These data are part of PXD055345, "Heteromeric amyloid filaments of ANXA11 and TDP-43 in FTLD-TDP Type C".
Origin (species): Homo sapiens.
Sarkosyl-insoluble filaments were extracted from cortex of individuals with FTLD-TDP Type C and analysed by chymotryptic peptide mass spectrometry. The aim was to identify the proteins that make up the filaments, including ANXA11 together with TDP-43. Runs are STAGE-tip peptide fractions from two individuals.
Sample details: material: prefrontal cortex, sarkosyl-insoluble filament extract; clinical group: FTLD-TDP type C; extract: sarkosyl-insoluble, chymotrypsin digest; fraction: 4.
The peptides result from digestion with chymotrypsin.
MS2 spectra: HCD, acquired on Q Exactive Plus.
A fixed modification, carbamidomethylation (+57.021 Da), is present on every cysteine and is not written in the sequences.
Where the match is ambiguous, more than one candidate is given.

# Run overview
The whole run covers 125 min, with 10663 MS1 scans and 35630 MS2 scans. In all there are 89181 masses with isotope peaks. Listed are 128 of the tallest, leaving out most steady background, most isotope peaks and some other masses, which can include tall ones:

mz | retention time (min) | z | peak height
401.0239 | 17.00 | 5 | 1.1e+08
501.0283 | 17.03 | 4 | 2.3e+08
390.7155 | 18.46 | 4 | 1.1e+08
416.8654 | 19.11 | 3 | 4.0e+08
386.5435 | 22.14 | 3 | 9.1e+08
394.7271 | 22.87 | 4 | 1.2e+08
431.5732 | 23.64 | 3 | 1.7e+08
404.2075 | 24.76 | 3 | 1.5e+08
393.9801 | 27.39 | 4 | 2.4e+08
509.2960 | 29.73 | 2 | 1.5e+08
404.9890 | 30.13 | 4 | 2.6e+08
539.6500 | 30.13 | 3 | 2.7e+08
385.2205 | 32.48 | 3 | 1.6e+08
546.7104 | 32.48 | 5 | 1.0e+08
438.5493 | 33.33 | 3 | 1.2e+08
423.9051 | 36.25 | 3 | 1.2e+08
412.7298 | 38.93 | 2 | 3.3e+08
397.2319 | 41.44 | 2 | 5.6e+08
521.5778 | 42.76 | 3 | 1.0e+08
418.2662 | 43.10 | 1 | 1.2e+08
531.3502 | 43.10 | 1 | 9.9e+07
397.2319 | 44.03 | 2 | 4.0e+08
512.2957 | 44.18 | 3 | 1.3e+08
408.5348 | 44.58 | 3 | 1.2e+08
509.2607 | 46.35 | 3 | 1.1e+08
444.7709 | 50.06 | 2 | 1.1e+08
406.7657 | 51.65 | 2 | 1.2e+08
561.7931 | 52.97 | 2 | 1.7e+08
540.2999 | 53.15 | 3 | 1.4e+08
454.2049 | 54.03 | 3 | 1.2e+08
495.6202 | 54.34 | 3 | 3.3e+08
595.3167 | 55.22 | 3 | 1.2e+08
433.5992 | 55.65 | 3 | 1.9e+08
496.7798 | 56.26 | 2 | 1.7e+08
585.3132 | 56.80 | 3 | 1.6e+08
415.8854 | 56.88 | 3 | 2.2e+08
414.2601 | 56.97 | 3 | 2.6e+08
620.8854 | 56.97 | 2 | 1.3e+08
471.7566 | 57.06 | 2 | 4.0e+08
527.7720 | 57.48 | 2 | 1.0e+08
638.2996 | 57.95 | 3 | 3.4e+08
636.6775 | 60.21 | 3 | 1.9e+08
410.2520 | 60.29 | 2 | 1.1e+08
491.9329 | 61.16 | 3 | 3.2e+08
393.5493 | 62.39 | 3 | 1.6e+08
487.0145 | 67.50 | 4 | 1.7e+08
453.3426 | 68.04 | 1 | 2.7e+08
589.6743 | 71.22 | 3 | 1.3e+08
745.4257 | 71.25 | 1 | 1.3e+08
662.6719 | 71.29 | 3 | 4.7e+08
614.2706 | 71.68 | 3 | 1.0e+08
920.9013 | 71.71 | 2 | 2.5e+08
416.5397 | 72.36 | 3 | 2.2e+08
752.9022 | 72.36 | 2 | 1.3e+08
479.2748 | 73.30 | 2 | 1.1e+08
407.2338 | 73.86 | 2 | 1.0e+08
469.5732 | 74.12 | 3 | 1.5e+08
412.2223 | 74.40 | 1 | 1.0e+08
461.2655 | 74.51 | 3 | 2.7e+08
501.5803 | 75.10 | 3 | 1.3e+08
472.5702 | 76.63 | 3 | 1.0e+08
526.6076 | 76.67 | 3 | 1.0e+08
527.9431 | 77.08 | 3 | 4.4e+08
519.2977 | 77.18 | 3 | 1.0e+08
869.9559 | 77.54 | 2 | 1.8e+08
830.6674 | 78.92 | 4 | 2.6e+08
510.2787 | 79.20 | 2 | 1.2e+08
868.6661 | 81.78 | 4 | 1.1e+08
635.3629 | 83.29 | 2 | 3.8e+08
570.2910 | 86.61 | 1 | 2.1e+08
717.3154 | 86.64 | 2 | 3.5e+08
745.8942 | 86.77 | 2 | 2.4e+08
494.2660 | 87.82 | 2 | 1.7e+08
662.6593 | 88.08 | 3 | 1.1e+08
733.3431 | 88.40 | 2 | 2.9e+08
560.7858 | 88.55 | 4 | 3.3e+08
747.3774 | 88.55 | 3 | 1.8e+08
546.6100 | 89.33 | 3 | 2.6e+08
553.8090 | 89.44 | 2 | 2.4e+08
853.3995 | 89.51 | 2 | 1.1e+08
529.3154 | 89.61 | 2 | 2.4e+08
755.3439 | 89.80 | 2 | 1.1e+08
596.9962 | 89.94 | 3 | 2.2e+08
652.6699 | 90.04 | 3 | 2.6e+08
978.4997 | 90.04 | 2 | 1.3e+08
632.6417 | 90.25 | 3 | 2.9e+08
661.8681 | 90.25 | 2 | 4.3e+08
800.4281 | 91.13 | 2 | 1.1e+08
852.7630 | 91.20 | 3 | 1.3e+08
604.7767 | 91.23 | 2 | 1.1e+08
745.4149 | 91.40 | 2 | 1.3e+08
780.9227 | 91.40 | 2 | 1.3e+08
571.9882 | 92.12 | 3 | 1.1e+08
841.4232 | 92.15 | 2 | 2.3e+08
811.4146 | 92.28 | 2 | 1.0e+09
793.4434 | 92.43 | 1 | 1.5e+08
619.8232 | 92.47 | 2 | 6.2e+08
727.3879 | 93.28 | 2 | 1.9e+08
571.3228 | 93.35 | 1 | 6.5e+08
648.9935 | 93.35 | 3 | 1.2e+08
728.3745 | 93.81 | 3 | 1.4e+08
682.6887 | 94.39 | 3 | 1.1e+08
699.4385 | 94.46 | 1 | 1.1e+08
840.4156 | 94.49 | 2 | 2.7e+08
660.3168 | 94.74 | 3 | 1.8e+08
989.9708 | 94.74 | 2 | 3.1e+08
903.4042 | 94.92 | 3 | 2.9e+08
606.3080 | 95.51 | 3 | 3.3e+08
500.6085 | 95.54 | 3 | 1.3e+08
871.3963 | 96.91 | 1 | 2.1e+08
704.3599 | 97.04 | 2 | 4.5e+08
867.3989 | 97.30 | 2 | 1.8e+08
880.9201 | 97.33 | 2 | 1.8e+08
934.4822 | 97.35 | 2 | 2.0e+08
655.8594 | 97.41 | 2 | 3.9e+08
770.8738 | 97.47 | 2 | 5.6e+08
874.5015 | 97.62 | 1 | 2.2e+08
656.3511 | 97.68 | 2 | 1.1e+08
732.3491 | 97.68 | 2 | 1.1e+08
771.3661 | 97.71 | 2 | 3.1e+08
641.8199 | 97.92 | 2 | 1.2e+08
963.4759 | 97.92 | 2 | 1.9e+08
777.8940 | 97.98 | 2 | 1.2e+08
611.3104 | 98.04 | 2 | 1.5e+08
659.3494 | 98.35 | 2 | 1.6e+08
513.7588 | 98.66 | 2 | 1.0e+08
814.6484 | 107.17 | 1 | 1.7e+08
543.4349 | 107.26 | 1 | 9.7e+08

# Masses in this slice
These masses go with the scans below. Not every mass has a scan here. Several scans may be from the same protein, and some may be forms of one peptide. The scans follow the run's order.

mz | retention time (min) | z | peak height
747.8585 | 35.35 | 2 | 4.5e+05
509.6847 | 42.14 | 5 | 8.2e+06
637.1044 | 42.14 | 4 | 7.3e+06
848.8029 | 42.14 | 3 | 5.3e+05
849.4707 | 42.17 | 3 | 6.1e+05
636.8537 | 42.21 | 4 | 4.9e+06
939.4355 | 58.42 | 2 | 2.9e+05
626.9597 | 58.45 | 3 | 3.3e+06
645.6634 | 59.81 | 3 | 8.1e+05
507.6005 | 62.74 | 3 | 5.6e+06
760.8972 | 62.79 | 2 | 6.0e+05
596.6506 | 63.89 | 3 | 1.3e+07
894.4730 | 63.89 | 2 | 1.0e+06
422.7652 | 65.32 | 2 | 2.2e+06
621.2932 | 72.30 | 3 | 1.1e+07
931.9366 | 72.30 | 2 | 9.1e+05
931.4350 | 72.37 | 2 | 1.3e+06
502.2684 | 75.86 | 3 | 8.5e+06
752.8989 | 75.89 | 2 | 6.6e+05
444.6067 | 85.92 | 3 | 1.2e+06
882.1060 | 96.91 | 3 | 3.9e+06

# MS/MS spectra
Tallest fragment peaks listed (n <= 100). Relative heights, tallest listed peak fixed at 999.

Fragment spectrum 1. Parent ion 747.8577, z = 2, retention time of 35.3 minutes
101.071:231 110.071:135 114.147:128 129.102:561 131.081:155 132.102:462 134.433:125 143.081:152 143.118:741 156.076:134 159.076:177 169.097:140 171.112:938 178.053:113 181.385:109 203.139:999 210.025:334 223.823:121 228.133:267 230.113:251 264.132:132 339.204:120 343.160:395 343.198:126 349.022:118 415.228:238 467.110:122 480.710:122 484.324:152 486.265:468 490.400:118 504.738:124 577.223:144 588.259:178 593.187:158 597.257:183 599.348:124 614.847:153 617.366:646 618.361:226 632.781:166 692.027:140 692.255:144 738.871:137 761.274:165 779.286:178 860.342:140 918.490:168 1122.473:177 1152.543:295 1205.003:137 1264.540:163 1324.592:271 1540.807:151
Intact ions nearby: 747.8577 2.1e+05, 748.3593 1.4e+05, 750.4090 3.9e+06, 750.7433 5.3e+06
Possible identities:
- VAGDSM[+15.9949]DSVKQSAAL, 99%
From: AP-2 complex subunit alpha-1 (AP2A1, O95782)
Fragment matches: immonium Q = 101.071, int. SA-CO = 131.081, y1 = 132.102, int. AA = 143.081, a2 = 143.118, int. SA = 159.076, b2 = 171.112, y2 = 203.139, b3 = 228.133, int. SAA = 230.113, b4 = 343.160, y4-H2O = 343.198, int. KQSA = 415.228, b6 = 577.223, y6-H2O = 599.348, y6 = 617.366, b7 = 692.255, b8-H2O = 761.274, b8 = 779.286, b9-H2O = 860.342, y9 = 918.490, y11 = 1152.543, y13 = 1324.592

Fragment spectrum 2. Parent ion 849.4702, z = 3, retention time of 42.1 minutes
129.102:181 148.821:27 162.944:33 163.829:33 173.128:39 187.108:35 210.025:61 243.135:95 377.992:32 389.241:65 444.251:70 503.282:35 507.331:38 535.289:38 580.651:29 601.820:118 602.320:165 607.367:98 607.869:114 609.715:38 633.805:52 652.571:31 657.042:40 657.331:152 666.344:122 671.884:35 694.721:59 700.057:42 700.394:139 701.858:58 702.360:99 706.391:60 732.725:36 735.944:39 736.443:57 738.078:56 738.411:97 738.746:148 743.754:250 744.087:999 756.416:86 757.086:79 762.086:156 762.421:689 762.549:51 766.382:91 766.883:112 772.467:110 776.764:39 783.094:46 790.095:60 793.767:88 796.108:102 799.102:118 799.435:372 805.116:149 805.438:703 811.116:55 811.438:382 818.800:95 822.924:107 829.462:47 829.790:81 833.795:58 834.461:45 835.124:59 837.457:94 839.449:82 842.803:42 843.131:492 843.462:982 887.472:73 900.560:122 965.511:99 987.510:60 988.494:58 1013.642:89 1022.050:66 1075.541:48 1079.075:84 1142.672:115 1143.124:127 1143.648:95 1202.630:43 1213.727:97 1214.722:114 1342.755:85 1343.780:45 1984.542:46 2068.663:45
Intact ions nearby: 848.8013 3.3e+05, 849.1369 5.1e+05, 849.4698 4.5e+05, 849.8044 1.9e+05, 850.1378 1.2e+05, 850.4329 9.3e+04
Possible identities:
- ISDIRNCKSKEAEIKRINKEL at M+2, 99%
From: AP-2 complex subunit alpha-1 (AP2A1, O95782) (or a close relative)
Fragment matches: a2 = 173.128, y2-H2O = 243.135, y3 = 389.241, y4 = 503.282, y8^2+ = 507.331, b10^2+ = 601.820, b10^2+ iso1 = 602.320, y10^2+ = 607.367, y10^2+ iso1 = 607.869, b11-H2O^2+ = 657.331, b11^2+ = 666.344, y11^2+ = 671.884, b12^2+ = 701.858, b12^2+ iso1 = 702.360, y12^2+ = 735.944, y12^2+ iso1 = 736.443, y18^3+ = 743.754, y18^3+ iso1 = 744.087, b13^2+ = 766.382, b13^2+ iso1 = 766.883, y6 = 772.467, b14^2+ = 822.924, p-H2O^3+ = 842.803, p-NH3^3+ = 843.131, p-NH3^3+ iso1 = 843.462, y7 = 900.560, b8 = 987.510, y8 = 1013.642, y9 = 1142.672, b10 = 1202.630, y10 = 1213.727, y10 iso1 = 1214.722, y11 = 1342.755

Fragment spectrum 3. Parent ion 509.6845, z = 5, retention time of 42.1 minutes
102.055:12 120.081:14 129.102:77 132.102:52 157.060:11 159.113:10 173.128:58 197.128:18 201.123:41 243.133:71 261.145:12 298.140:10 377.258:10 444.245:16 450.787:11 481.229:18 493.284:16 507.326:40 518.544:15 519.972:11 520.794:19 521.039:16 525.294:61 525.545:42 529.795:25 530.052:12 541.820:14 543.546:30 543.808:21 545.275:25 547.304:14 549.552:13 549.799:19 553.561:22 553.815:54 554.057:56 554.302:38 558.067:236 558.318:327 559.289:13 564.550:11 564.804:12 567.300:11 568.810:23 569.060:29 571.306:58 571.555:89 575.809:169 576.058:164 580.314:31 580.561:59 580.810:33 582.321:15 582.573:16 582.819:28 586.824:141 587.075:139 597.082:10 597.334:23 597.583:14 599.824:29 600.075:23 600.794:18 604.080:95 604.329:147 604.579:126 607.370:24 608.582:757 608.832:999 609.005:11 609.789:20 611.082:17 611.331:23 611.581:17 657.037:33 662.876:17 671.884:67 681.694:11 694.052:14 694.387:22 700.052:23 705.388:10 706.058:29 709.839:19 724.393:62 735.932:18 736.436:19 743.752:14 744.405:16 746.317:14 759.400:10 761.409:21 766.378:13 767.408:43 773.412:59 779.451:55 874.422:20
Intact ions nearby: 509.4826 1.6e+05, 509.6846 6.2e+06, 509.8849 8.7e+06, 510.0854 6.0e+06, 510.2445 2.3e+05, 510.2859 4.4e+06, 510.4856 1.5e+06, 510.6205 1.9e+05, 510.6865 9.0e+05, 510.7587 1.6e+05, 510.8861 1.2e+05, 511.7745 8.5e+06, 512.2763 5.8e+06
Possible identities:
- ISDIRNCKSKEAEIKRINKEL, 90%
From: AP-2 complex subunit alpha-1 (AP2A1, O95782) (or a close relative)
Fragment matches: immonium E = 102.055, y1 = 132.102, a2 = 173.128, b2 = 201.123, y2-H2O = 243.133, y2 = 261.145, b3-H2O = 298.140, y7^2+ = 450.787, y8^2+ = 507.326, y13^3+ = 519.972, y10^2+ = 607.370, y11-H2O^2+ = 662.876, y11^2+ = 671.884, y17^3+ = 706.058, y12^2+ = 735.932, y12^2+ iso1 = 736.436, y18^3+ = 743.752, b13^2+ = 766.378, y13^2+ = 779.451

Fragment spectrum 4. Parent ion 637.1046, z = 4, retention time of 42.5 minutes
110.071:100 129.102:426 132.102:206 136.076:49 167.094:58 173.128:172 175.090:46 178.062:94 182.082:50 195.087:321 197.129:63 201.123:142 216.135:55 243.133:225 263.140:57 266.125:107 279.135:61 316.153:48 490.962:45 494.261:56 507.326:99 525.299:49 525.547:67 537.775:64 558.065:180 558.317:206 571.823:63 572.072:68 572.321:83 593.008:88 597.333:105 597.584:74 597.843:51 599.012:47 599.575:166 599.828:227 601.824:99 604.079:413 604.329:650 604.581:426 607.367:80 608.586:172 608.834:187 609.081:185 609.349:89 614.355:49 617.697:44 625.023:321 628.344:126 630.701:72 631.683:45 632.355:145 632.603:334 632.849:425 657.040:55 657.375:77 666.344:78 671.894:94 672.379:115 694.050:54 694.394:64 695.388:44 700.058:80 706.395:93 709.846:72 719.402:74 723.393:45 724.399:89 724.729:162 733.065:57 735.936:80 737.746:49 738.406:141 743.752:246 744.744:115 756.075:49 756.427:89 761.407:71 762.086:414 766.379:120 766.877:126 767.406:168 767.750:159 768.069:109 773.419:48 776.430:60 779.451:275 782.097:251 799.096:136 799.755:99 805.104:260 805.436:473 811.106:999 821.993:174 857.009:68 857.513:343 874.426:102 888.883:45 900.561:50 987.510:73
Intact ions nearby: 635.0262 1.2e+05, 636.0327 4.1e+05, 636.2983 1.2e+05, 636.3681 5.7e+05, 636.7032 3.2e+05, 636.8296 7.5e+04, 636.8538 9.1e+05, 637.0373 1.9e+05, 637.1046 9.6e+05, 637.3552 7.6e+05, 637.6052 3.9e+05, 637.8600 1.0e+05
Possible identities:
- ISDIRNCKSKEAEIKRINKEL at M+1, 99%
From: AP-2 complex subunit alpha-1 (AP2A1, O95782) (or a close relative)
Fragment matches: y1 = 132.102, a2 = 173.128, b2 = 201.123, y2-H2O = 243.133, b3 = 316.153, y12^3+ = 490.962, b8^2+ = 494.261, y8^2+ = 507.326, b9^2+ = 537.775, y18^4+ = 558.065, y18^4+ iso1 = 558.317, b10^2+ = 601.824, y10^2+ = 607.367, y20^4+ = 608.586, y20^4+ iso1 = 608.834, y20^4+ iso2 = 609.081, p-H2O^4+ = 632.355, p-NH3^4+ = 632.603, p-NH3^4+ iso1 = 632.849, b11^2+ = 666.344, y11^2+ = 671.894, b18^3+ = 719.402, y12^2+ = 735.936, y18^3+ = 743.752, b19^3+ = 762.086, b13^2+ = 766.379, b13^2+ iso1 = 766.877, y13^2+ = 779.451, y19^3+ = 782.097, b20^3+ = 805.104, b20^3+ iso1 = 805.436, y20^3+ = 811.106, y7 = 900.561, b8 = 987.510

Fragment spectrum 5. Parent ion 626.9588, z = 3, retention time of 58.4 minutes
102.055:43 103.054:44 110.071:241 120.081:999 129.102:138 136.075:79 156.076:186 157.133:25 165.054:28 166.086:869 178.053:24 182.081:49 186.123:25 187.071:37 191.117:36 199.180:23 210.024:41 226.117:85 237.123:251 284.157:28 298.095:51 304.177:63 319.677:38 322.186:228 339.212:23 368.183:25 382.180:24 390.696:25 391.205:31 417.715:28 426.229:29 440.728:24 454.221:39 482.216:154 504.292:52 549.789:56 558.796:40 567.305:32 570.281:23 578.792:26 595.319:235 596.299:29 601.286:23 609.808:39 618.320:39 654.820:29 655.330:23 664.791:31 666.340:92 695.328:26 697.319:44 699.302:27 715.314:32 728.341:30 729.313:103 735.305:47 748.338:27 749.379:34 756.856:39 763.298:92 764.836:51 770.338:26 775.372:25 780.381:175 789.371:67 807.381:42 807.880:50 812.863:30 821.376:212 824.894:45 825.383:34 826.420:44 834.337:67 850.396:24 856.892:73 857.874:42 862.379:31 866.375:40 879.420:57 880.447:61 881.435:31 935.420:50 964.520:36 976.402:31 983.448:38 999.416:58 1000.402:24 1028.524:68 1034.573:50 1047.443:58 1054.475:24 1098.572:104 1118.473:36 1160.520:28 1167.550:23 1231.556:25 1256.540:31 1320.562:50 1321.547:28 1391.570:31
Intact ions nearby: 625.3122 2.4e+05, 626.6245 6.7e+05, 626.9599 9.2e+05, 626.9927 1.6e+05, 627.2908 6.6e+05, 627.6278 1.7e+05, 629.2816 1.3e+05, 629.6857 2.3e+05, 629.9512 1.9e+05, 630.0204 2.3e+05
Possible identities:
- ALHCIANVGSREM[+15.9949]GEAF at M+1, 99%
From: AP-2 complex subunit alpha-1 (AP2A1, O95782)
Fragment matches: immonium E = 102.055, immonium H = 110.071, immonium F = 120.081, a2 = 157.133, y1 = 166.086, int. GE = 187.071, y2 = 237.123, int. HC = 298.095, b3-H2O = 304.177, b3 = 322.186, b7-NH3^2+ = 382.180, b7^2+ = 390.696, a4 = 454.221, b4 = 482.216, b12^2+ = 654.820, b6 = 666.340, b13^2+ = 728.341, b14-NH3^2+ = 748.338, b14^2+ = 756.856, y14-NH3^2+ = 770.338, b7 = 780.381, b15-NH3^2+ = 812.863, b15^2+ = 821.376, b16^2+ = 856.892, y9-CH4SO = 935.420, y9 = 999.416

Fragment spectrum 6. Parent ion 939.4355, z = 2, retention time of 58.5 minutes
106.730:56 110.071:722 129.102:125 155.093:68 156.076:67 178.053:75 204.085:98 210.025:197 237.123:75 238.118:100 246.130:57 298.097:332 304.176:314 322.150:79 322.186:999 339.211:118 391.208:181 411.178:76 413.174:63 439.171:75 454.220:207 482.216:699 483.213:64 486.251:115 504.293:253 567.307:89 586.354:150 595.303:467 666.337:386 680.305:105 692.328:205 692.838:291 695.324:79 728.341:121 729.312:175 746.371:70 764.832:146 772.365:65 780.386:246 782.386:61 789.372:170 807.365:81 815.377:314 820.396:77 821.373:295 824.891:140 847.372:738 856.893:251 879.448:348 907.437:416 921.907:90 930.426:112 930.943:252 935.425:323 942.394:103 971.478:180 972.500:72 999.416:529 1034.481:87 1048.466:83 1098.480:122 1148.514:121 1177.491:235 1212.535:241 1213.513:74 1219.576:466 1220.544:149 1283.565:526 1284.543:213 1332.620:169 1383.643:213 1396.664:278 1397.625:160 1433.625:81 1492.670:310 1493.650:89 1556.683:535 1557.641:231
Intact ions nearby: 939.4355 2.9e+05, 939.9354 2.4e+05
Possible identities:
- ALHCIANVGSREM[+15.9949]GEAF, 99%
From: AP-2 complex subunit alpha-1 (AP2A1, O95782)
Fragment matches: immonium H = 110.071, y2 = 237.123, int. HC = 298.097, b3-H2O = 304.176, b3 = 322.186, int. LHC = 411.178, a4 = 454.220, b4 = 482.216, a5 = 567.307, b5 = 595.303, b6 = 666.337, b13^2+ = 728.341, b7 = 780.386, y15-CH4SO^2+ = 815.377, b15^2+ = 821.373, y15^2+ = 847.372, b16^2+ = 856.893, b8 = 879.448, p-CH4SO^2+ = 907.437, p-H2O^2+ = 930.426, y9-CH4SO = 935.425, y8 = 942.394, y9 = 999.416, y10-CH4SO = 1034.481, y10 = 1098.480, y11 = 1212.535, y12 = 1283.565, y13 = 1396.664, y14 = 1556.683

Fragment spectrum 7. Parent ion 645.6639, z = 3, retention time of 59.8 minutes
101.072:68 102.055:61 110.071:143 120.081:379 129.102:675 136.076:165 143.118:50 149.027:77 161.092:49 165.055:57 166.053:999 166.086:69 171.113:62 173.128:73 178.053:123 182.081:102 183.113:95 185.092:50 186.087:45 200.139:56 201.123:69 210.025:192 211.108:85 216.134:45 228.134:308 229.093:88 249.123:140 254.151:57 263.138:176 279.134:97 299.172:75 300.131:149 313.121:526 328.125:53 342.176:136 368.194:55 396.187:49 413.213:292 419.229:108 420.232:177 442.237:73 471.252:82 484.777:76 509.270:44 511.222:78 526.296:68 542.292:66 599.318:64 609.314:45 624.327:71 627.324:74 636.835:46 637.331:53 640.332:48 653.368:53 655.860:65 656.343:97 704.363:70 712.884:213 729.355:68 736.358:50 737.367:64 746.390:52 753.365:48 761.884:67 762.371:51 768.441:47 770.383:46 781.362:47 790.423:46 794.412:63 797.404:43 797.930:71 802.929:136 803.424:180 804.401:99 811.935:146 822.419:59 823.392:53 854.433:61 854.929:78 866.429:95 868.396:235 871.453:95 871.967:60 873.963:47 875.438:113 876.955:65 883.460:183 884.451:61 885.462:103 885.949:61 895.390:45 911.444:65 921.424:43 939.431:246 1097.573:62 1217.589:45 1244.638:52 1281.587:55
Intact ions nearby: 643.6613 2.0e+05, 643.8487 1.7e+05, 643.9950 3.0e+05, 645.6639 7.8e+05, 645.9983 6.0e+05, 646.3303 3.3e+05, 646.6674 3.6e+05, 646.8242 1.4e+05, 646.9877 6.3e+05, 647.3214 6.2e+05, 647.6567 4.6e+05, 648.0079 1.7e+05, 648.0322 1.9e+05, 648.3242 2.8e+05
Possible identities:
- INNAIKNDLASRNPTFM[+15.9949], 99%
From: AP-2 complex subunit alpha-1 (AP2A1, O95782) (or a close relative)
Fragment matches: y1-CH4SO = 102.055, immonium F = 120.081, y1 = 166.053, int. NA = 186.087, a2 = 200.139, b2-NH3 = 211.108, b2 = 228.134, int. NN = 229.093, y2-CH4SO = 249.123, int. NAI = 299.172, int. NNA = 300.131, y2 = 313.121, b3 = 342.176, b4-NH3 = 396.187, b4 = 413.213, b8^2+ = 442.237, int. IKND = 471.252, b5-NH3 = 509.270, y4 = 511.222, b5 = 526.296, p-CH4SO^3+ = 624.327, b12^2+ = 655.860, b13-NH3^2+ = 704.363, b13^2+ = 712.884, y13-NH3^2+ = 753.365, y13^2+ = 761.884, b7 = 768.441, y6 = 781.362, y14^2+ = 797.404, b15-H2O^2+ = 802.929, b15-NH3^2+ = 803.424, y7-CH4SO = 804.401, b15^2+ = 811.935, y15^2+ = 854.433, y15^2+ iso1 = 854.929, b8-NH3 = 866.429, y7 = 868.396, y8-CH4SO = 875.438, b16-NH3^2+ = 876.955, b8 = 883.460, b16^2+ = 885.462, y16^2+ = 911.444, y8-H2O = 921.424, y8 = 939.431, y11-CH4SO = 1217.589, y11 = 1281.587

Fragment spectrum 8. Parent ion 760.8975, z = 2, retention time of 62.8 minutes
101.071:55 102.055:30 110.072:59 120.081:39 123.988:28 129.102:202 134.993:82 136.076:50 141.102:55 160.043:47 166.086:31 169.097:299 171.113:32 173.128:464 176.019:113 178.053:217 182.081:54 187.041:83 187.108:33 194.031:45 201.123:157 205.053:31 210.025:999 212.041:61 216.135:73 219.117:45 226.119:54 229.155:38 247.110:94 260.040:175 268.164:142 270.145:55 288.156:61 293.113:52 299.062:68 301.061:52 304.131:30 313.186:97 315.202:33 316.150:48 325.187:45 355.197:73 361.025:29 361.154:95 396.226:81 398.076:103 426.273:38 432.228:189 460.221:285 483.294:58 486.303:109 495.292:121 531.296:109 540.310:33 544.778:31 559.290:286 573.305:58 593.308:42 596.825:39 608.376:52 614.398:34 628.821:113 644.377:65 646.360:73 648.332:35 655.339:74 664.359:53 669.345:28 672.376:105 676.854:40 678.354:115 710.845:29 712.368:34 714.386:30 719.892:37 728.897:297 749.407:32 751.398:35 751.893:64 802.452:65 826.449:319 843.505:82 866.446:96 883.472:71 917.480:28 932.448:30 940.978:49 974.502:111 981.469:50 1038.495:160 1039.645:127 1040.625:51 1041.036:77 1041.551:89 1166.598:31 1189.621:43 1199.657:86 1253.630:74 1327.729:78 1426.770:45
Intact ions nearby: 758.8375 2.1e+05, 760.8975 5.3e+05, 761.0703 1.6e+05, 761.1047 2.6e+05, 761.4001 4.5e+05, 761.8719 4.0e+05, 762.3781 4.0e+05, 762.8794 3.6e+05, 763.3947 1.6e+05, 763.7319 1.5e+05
Possible identities:
- PAVSKGDGM[+15.9949]RGLAVF, 99%
From: AP-2 complex subunit alpha-1 (AP2A1, O95782) (or a close relative)
Fragment matches: immonium F = 120.081, a2 = 141.102, y1 = 166.086, b2 = 169.097, b3 = 268.164, b4 = 355.197, b5 = 483.294, b6 = 540.310, b12^2+ = 593.308, b13^2+ = 628.821, b7 = 655.339, b14-H2O^2+ = 669.345, y13^2+ = 676.854, b14^2+ = 678.354, b8 = 712.368, p-CH4SO^2+ = 728.897, p-H2O^2+ = 751.893, y8-CH4SO = 802.452, y8 = 866.446, y9-CH4SO = 917.480, y10-CH4SO = 974.502, y9 = 981.469, y10 = 1038.495, y11 = 1166.598, y12-CH4SO = 1189.621, y12 = 1253.630

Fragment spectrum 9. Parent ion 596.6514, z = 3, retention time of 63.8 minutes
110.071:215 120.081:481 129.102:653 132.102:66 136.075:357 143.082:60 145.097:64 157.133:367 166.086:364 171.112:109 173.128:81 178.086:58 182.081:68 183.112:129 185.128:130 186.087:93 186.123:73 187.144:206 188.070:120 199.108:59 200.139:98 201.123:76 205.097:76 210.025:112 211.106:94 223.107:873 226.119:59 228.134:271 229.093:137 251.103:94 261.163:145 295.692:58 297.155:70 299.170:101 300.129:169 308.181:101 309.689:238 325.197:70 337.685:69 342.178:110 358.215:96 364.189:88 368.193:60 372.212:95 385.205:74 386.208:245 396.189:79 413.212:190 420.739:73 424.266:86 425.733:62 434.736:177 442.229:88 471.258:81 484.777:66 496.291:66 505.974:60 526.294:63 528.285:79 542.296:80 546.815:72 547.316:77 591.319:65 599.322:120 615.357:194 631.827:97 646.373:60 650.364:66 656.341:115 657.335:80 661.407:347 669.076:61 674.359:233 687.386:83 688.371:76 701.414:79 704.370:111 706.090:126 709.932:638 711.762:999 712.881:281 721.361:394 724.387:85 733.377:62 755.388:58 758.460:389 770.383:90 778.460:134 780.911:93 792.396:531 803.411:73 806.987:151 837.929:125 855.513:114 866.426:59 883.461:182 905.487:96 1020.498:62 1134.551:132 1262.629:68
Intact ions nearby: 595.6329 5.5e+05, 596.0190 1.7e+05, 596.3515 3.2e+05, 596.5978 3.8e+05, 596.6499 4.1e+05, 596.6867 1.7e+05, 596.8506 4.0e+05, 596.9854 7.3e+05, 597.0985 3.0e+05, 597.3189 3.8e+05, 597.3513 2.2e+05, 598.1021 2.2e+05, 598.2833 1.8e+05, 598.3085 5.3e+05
Relative to scan 7, this peptide measures about 147.04 Da lighter. Shared peaks include scan 7's b2, b3, b4, b5, b8, b8^2+ and b13^2+. Shifted by that mass: scan 7's y2 to 166.086 (y1 here), y4 to 364.189 (y3 here), y7 to 721.361 (y6 here), y8 to 792.396 (y7 here), y11 to 1134.551 (y10 here).
Possible identities:
- INNAIKNDLASRNPTF, 99%
From: AP-2 complex subunit alpha-1 (AP2A1, O95782) (or a close relative)
Fragment matches: immonium F = 120.081, y1 = 166.086, a2 = 200.139, b2-NH3 = 211.106, b2 = 228.134, int. NAI = 299.170, int. NNA = 300.129, b3 = 342.178, y3 = 364.189, b4-NH3 = 396.189, b4 = 413.212, b8^2+ = 442.229, int. IKND = 471.258, b5 = 526.294, y11^2+ = 631.827, y12^2+ = 688.371, b13-NH3^2+ = 704.370, b13^2+ = 712.881, y6 = 721.361, y14^2+ = 780.911, y7 = 792.396, b15-NH3^2+ = 803.411, y15^2+ = 837.929, b8-NH3 = 866.426, b8 = 883.461, y8 = 905.487, y9 = 1020.498, y10 = 1134.551

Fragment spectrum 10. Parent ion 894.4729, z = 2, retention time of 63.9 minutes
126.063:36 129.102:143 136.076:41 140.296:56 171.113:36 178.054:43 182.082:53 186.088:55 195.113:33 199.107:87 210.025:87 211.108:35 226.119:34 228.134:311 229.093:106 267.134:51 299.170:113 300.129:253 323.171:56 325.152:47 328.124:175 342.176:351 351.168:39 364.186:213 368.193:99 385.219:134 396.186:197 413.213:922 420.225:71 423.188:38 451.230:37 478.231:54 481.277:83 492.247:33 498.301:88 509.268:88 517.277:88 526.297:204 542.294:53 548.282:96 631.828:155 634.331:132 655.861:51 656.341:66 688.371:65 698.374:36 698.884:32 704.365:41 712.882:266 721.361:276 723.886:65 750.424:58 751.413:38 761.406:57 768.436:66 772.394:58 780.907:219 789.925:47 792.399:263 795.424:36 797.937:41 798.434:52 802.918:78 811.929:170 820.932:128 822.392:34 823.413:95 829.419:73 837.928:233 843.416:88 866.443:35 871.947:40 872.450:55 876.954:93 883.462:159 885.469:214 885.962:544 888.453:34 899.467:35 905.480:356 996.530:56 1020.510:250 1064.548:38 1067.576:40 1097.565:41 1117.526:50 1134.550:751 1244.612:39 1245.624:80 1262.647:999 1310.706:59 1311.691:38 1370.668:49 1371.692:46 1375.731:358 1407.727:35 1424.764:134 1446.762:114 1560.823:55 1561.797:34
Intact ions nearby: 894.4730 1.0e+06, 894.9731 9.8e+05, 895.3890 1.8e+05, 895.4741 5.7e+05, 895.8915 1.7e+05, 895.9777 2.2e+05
The same neutral mass as scan 9, at another charge and at about the same time. Shared peaks include that scan's y7, y8, y9, y10, y11^2+, y12^2+, y14^2+ and y15^2+.
Possible identities:
- INNAIKNDLASRNPTF, 99%
From: AP-2 complex subunit alpha-1 (AP2A1, O95782) (or a close relative)
Fragment matches: int. PT-CO = 171.113, int. NA = 186.088, int. PT = 199.107, b2-NH3 = 211.108, b2 = 228.134, int. NN = 229.093, y2 = 267.134, int. NAI = 299.170, int. NNA = 300.129, b3-NH3 = 325.152, b3 = 342.176, y3 = 364.186, a4 = 385.219, b4-NH3 = 396.186, b4 = 413.213, y4 = 478.231, a5 = 498.301, b5-NH3 = 509.268, b5 = 526.297, y11^2+ = 631.828, y5 = 634.331, b12^2+ = 655.861, y12^2+ = 688.371, b13-NH3^2+ = 704.365, b13^2+ = 712.882, y6 = 721.361, y13^2+ = 723.886, b7-H2O = 750.424, b7-NH3 = 751.413, b14^2+ = 761.406, b7 = 768.436, y14-NH3^2+ = 772.394, y14^2+ = 780.907, y7 = 792.399, b15^2+ = 811.929, y15-NH3^2+ = 829.419, y15^2+ = 837.928, b8-NH3 = 866.443, b8 = 883.462, p-H2O^2+ = 885.469, p-NH3^2+ = 885.962, y8-NH3 = 888.453, y8 = 905.480, y9 = 1020.510, b10 = 1067.576, y10-NH3 = 1117.526, y10 = 1134.550, y11-NH3 = 1245.624, y11 = 1262.647, b12 = 1310.706, y12 = 1375.731, b13-NH3 = 1407.727, b13 = 1424.764, y13 = 1446.762, y14 = 1560.823

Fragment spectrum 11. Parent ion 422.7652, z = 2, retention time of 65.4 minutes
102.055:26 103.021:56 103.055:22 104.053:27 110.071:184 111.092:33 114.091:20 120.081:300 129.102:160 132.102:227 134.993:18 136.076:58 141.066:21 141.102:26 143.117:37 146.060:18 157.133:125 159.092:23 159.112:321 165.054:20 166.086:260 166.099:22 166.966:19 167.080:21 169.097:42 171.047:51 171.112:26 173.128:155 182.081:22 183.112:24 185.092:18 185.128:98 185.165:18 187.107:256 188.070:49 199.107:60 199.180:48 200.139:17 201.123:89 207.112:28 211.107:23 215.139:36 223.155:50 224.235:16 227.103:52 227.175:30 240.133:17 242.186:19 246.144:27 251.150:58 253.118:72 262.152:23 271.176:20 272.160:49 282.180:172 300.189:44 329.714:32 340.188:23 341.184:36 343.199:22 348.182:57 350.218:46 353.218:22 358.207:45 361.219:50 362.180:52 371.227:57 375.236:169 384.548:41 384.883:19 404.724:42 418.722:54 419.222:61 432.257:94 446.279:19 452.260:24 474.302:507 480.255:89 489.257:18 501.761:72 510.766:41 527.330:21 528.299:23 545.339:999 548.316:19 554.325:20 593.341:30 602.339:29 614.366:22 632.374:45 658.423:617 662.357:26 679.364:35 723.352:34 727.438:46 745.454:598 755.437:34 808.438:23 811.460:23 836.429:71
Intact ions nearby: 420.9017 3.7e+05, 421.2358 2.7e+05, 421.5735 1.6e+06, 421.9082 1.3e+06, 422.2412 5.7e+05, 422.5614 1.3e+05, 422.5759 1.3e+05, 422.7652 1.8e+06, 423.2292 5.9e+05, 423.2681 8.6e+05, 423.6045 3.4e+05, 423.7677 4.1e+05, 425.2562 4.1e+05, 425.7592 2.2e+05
Possible identities:
- VSLAVSRL, 99%
From: AP-2 complex subunit alpha-1 (AP2A1, O95782) (or a close relative)
Fragment matches: y1-H2O = 114.091, y1 = 132.102, int. AV-CO = 143.117, int. LA-CO = 157.133, a2 = 159.112, b2-H2O = 169.097, int. AV = 171.112, int. SL-CO = 173.128, int. SL-H2O = 183.112, int. LA = 185.128, b2 = 187.107, int. SL = 201.123, y2-NH3 = 271.176, int. SLA = 272.160, b3-H2O = 282.180, b3 = 300.189, y6^2+ = 329.714, b4-H2O = 353.218, y3-NH3 = 358.207, b4 = 371.227, y3 = 375.236, y4 = 474.302, y5-H2O = 527.330, y5 = 545.339, y6 = 658.423, y7-H2O = 727.438, y7 = 745.454

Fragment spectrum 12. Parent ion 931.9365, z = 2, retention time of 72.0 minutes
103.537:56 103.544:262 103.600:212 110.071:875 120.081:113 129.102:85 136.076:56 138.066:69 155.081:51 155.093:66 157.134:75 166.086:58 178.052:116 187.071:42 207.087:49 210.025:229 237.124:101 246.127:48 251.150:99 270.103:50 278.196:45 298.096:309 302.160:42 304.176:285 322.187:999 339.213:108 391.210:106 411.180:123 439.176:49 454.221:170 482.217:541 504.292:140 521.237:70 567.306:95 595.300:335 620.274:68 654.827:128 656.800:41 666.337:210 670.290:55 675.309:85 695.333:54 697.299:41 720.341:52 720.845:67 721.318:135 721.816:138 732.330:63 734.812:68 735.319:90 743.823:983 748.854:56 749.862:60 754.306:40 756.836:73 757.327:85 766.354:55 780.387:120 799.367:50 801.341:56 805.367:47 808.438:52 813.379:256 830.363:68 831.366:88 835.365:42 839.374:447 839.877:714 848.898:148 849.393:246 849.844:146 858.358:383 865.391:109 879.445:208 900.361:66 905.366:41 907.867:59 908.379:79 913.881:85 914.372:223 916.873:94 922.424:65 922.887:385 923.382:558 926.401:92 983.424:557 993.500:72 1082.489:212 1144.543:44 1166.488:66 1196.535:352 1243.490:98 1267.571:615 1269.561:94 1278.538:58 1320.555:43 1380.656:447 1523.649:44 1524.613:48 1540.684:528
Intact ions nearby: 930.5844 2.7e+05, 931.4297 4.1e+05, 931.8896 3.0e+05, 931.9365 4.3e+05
Possible identities:
- ALHCIANVGSREMGEAF at M+1, 99%
From: AP-2 complex subunit alpha-1 (AP2A1, O95782)
Fragment matches: immonium H = 110.071, immonium F = 120.081, a2 = 157.134, y1 = 166.086, int. GE = 187.071, y2 = 237.124, int. LH = 251.150, int. HC-CO = 270.103, int. HC = 298.096, b3-H2O = 304.176, b3 = 322.187, int. LHC = 411.180, a4 = 454.221, b4 = 482.217, a5 = 567.306, b5 = 595.300, b12^2+ = 654.827, b6 = 666.337, b13^2+ = 720.341, b13^2+ iso1 = 720.845, b14^2+ = 748.854, b7 = 780.387, b15^2+ = 813.379, y15-H2O^2+ = 830.363, y7 = 839.374, b16^2+ = 848.898, b16^2+ iso1 = 849.393, b8 = 879.445, p-H2O^2+ = 922.424, y8 = 926.401, y9 = 983.424, y10 = 1082.489, y11 = 1196.535, y12 = 1267.571, y13 = 1380.656, y14-NH3 = 1523.649, y14 = 1540.684

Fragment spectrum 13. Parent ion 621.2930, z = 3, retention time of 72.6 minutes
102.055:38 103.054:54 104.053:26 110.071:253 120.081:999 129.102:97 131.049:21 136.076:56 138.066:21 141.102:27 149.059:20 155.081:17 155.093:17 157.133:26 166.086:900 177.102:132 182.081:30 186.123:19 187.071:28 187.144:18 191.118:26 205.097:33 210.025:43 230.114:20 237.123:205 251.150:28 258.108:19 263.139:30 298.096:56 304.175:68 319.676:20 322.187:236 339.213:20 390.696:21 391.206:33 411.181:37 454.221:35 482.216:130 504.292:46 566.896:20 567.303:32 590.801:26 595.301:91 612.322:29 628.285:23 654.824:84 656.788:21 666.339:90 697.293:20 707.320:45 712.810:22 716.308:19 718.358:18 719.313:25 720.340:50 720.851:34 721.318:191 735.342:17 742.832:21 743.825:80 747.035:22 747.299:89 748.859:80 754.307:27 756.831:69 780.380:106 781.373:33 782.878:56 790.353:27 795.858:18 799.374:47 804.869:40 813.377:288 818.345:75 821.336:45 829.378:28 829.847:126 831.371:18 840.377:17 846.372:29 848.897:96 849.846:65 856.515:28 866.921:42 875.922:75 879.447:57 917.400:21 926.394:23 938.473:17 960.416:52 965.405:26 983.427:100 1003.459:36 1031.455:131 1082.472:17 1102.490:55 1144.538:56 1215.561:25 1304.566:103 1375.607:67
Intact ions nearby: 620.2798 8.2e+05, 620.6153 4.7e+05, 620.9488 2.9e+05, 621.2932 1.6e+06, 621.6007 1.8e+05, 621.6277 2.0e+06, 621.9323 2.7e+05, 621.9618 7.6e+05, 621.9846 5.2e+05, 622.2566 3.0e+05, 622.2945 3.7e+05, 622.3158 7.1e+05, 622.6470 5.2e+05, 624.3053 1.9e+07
Relative to scan 6, the neutral mass is about 16.00 Da lighter. Shared peaks include that scan's b3, b4, b5, b6, b7, b8 and y2. Shifted by that mass, divided by the ion's charge: that scan's b13^2+ to 720.340, b15^2+ to 813.377, b16^2+ to 848.897, y8 to 926.394, y9 to 983.427.
Possible identities:
- ALHCIANVGSREMGEAF, 99%
From: AP-2 complex subunit alpha-1 (AP2A1, O95782)
Fragment matches: immonium E = 102.055, immonium M = 104.053, immonium H = 110.071, immonium F = 120.081, a2 = 157.133, y1 = 166.086, int. GE = 187.071, y2 = 237.123, int. LH = 251.150, int. GEA = 258.108, int. HC = 298.096, b3-H2O = 304.175, b3 = 322.187, b7^2+ = 390.696, y7-H2O^2+ = 411.181, a4 = 454.221, b4 = 482.216, a5 = 567.303, b5 = 595.301, b12^2+ = 654.824, b6 = 666.339, b13^2+ = 720.340, b14^2+ = 748.859, b7 = 780.380, b15-NH3^2+ = 804.869, b15^2+ = 813.377, b16-NH3^2+ = 840.377, b16^2+ = 848.897, b8 = 879.447, y8 = 926.394, y9-H2O = 965.405, y9 = 983.427

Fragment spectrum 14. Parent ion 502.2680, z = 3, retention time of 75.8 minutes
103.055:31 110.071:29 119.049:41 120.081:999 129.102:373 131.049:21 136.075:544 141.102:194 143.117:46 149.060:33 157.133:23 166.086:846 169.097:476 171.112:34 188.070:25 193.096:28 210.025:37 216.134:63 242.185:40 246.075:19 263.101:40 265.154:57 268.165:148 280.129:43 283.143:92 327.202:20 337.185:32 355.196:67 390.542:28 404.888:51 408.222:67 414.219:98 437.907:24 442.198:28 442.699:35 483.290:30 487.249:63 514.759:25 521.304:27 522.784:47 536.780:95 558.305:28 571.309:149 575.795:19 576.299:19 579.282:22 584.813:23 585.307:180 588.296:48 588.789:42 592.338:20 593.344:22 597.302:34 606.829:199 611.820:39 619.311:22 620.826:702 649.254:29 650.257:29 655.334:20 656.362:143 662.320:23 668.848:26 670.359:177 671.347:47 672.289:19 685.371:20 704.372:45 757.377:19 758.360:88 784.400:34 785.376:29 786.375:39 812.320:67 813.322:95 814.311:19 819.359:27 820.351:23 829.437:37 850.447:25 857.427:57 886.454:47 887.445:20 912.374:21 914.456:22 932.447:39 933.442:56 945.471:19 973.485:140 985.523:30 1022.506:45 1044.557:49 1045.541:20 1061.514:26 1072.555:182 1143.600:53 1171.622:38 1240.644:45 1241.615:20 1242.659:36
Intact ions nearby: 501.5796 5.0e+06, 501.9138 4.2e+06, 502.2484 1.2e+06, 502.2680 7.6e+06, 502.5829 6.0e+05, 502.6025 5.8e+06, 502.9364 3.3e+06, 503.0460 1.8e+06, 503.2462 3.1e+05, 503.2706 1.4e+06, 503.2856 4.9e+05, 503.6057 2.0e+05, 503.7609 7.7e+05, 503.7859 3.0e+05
Against scan 8, this peptide measures about 16.00 Da lighter. Shared peaks include scan 8's b2, b3, b4, b5, b7 and y1. Shifted by that mass, divided by the ion's charge: that scan's b12^2+ to 585.307, b13^2+ to 620.826, b14^2+ to 670.359, y10 to 1022.506, y13^2+ to 668.848.
Possible identities:
- PAVSKGDGMRGLAVF, 99%
From: AP-2 complex subunit alpha-1 (AP2A1, O95782) (or a close relative)
Fragment matches: immonium F = 120.081, a2 = 141.102, int. AV-CO = 143.117, y1 = 166.086, b2 = 169.097, int. AV = 171.112, int. SK = 216.134, y2 = 265.154, b3 = 268.165, a4 = 327.202, b4-H2O = 337.185, b4 = 355.196, b5 = 483.290, b12-H2O^2+ = 576.299, b12^2+ = 585.307, b13-H2O^2+ = 611.820, b13^2+ = 620.826, b7 = 655.334, y13^2+ = 668.848, b14^2+ = 670.359, y14^2+ = 704.372, y10 = 1022.506, b13 = 1240.644

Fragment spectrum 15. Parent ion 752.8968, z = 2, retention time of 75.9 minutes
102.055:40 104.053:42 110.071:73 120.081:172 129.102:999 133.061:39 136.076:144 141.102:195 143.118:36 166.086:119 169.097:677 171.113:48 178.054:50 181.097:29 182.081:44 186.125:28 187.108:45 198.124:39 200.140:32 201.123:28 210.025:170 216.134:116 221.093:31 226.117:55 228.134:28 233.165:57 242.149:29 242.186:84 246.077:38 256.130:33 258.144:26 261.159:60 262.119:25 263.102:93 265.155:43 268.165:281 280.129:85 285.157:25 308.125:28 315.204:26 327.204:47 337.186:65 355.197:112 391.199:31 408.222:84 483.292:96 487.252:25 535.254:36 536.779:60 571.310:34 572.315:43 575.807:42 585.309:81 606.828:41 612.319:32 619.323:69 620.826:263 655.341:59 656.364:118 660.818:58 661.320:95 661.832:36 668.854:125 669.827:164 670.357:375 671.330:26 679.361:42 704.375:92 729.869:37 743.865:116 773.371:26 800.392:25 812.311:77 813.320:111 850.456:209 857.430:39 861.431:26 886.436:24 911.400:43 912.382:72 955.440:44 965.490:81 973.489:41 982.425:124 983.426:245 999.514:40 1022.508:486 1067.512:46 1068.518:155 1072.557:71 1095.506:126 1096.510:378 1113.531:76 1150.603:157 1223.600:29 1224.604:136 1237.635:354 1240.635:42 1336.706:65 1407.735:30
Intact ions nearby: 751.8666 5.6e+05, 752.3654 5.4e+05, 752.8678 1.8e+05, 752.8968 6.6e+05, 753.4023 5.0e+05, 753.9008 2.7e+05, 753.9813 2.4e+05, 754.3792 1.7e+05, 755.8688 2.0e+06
The same neutral mass as scan 14, at another charge and at about the same time. Shared peaks include scan 14's b13, b13^2+, b14^2+, y1, y2, y10, y13^2+ and y14^2+.
Possible identities:
- PAVSKGDGMRGLAVF, 99%
From: AP-2 complex subunit alpha-1 (AP2A1, O95782) (or a close relative)
Fragment matches: immonium M = 104.053, immonium F = 120.081, a2 = 141.102, int. AV-CO = 143.118, y1 = 166.086, b2 = 169.097, int. AV = 171.113, int. KG = 186.125, int. VS = 187.108, int. SK-H2O = 198.124, int. SK = 216.134, int. GLA = 242.149, int. AVS = 258.144, y2 = 265.155, b3 = 268.165, int. VSK = 315.204, a4 = 327.204, b4-H2O = 337.186, b4 = 355.197, b5 = 483.292, y11^2+ = 575.807, b12^2+ = 585.309, b13-NH3^2+ = 612.319, y12^2+ = 619.323, b13^2+ = 620.826, b7 = 655.341, y13^2+ = 668.854, b14^2+ = 670.357, y14^2+ = 704.375, y8 = 850.456, y9 = 965.490, b10 = 999.514, y10 = 1022.508, y11 = 1150.603, y12 = 1237.635, b13 = 1240.635, y13 = 1336.706, y14 = 1407.735
Probably co-isolated: YFDRDDVALKNF (2+, m/z 751.87): y2 = 280.129, y3 = 408.222, b8 = 982.425, b9 = 1095.506, b10 = 1223.600

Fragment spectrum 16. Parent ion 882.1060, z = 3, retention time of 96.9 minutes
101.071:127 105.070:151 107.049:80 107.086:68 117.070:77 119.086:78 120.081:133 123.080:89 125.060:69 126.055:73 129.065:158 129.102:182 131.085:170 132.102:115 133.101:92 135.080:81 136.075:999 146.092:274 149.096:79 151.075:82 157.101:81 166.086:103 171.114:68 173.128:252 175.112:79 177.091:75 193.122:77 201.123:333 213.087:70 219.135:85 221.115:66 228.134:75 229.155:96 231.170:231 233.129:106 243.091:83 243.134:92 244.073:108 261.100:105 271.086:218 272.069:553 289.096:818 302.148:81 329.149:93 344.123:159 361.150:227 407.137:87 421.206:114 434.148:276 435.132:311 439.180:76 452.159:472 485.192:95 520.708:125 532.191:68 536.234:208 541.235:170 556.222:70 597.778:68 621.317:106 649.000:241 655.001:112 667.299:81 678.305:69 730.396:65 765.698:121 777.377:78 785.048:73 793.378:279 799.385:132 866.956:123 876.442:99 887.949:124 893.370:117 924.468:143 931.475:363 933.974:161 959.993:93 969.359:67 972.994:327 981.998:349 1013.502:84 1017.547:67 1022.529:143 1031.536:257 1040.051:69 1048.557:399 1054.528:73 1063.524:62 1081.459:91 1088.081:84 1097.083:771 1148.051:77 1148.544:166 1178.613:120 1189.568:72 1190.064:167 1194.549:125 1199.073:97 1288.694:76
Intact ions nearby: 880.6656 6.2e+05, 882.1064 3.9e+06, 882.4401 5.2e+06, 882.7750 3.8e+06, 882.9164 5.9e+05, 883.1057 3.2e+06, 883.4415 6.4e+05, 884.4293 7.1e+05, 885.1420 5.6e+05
Possible identities:
- QCYPPPEDAAVKGRLVECLETVL, 90%
From: AP-2 complex subunit alpha-1 (AP2A1, O95782)
Fragment matches: a1 = 101.071, y1 = 132.102, immonium Y = 136.075, y2 = 231.170, a2 = 261.100, b2-H2O = 271.086, b2-NH3 = 272.069, b2 = 289.096, int. PPPE = 421.206, b3-H2O = 434.148, b3-NH3 = 435.132, int. PPED = 439.180, b3 = 452.159, int. PPPED = 536.234, y19-NH3^2+ = 1040.051, y19^2+ = 1048.557, y20-H2O^2+ = 1088.081, y20^2+ = 1097.083, b20-H2O^2+ = 1148.051, b20-NH3^2+ = 1148.544, y21^2+ = 1178.613, b21-NH3^2+ = 1199.073, y11 = 1288.694

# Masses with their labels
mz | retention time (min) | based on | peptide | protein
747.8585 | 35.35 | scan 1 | VAGDSM[+15.9949]DSVKQSAAL | AP2A1
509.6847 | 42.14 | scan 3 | ISDIRNCKSKEAEIKRINKEL | AP2A1 (or a close relative)
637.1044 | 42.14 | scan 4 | ISDIRNCKSKEAEIKRINKEL at M+1 | AP2A1 (or a close relative)
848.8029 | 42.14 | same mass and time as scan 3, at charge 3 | ISDIRNCKSKEAEIKRINKEL | AP2A1 (or a close relative)
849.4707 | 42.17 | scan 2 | ISDIRNCKSKEAEIKRINKEL at M+2 | AP2A1 (or a close relative)
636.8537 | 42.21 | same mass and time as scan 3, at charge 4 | ISDIRNCKSKEAEIKRINKEL | AP2A1 (or a close relative)
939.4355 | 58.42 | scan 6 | ALHCIANVGSREM[+15.9949]GEAF | AP2A1
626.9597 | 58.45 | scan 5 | ALHCIANVGSREM[+15.9949]GEAF at M+1 | AP2A1
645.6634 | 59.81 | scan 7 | INNAIKNDLASRNPTFM[+15.9949] | AP2A1 (or a close relative)
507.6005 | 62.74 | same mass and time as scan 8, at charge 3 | PAVSKGDGM[+15.9949]RGLAVF | AP2A1 (or a close relative)
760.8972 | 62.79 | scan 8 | PAVSKGDGM[+15.9949]RGLAVF | AP2A1 (or a close relative)
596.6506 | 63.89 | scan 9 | INNAIKNDLASRNPTF | AP2A1 (or a close relative)
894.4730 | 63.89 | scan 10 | INNAIKNDLASRNPTF | AP2A1 (or a close relative)
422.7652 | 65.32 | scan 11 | VSLAVSRL | AP2A1 (or a close relative)
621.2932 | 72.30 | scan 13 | ALHCIANVGSREMGEAF | AP2A1
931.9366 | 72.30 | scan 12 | ALHCIANVGSREMGEAF at M+1 | AP2A1
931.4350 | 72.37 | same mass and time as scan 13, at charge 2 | ALHCIANVGSREMGEAF | AP2A1
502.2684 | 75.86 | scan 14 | PAVSKGDGMRGLAVF | AP2A1 (or a close relative)
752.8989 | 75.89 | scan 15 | PAVSKGDGMRGLAVF | AP2A1 (or a close relative)
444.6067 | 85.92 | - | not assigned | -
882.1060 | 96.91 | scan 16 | QCYPPPEDAAVKGRLVECLETVL | AP2A1

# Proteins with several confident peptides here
- Scans 1, 2, 3, 4, 5, 6, 7, 8, 9, 10, 11, 12, 13, 14, 15 and 16: 8 peptides of AP-2 complex subunit alpha-1 (AP2A1, O95782). These scans cover residues 2-37, 112-128, 131-147, 156-170, 226-233 and 266-288 of its 977 residues. 5 of the peptides could also come from a close relative.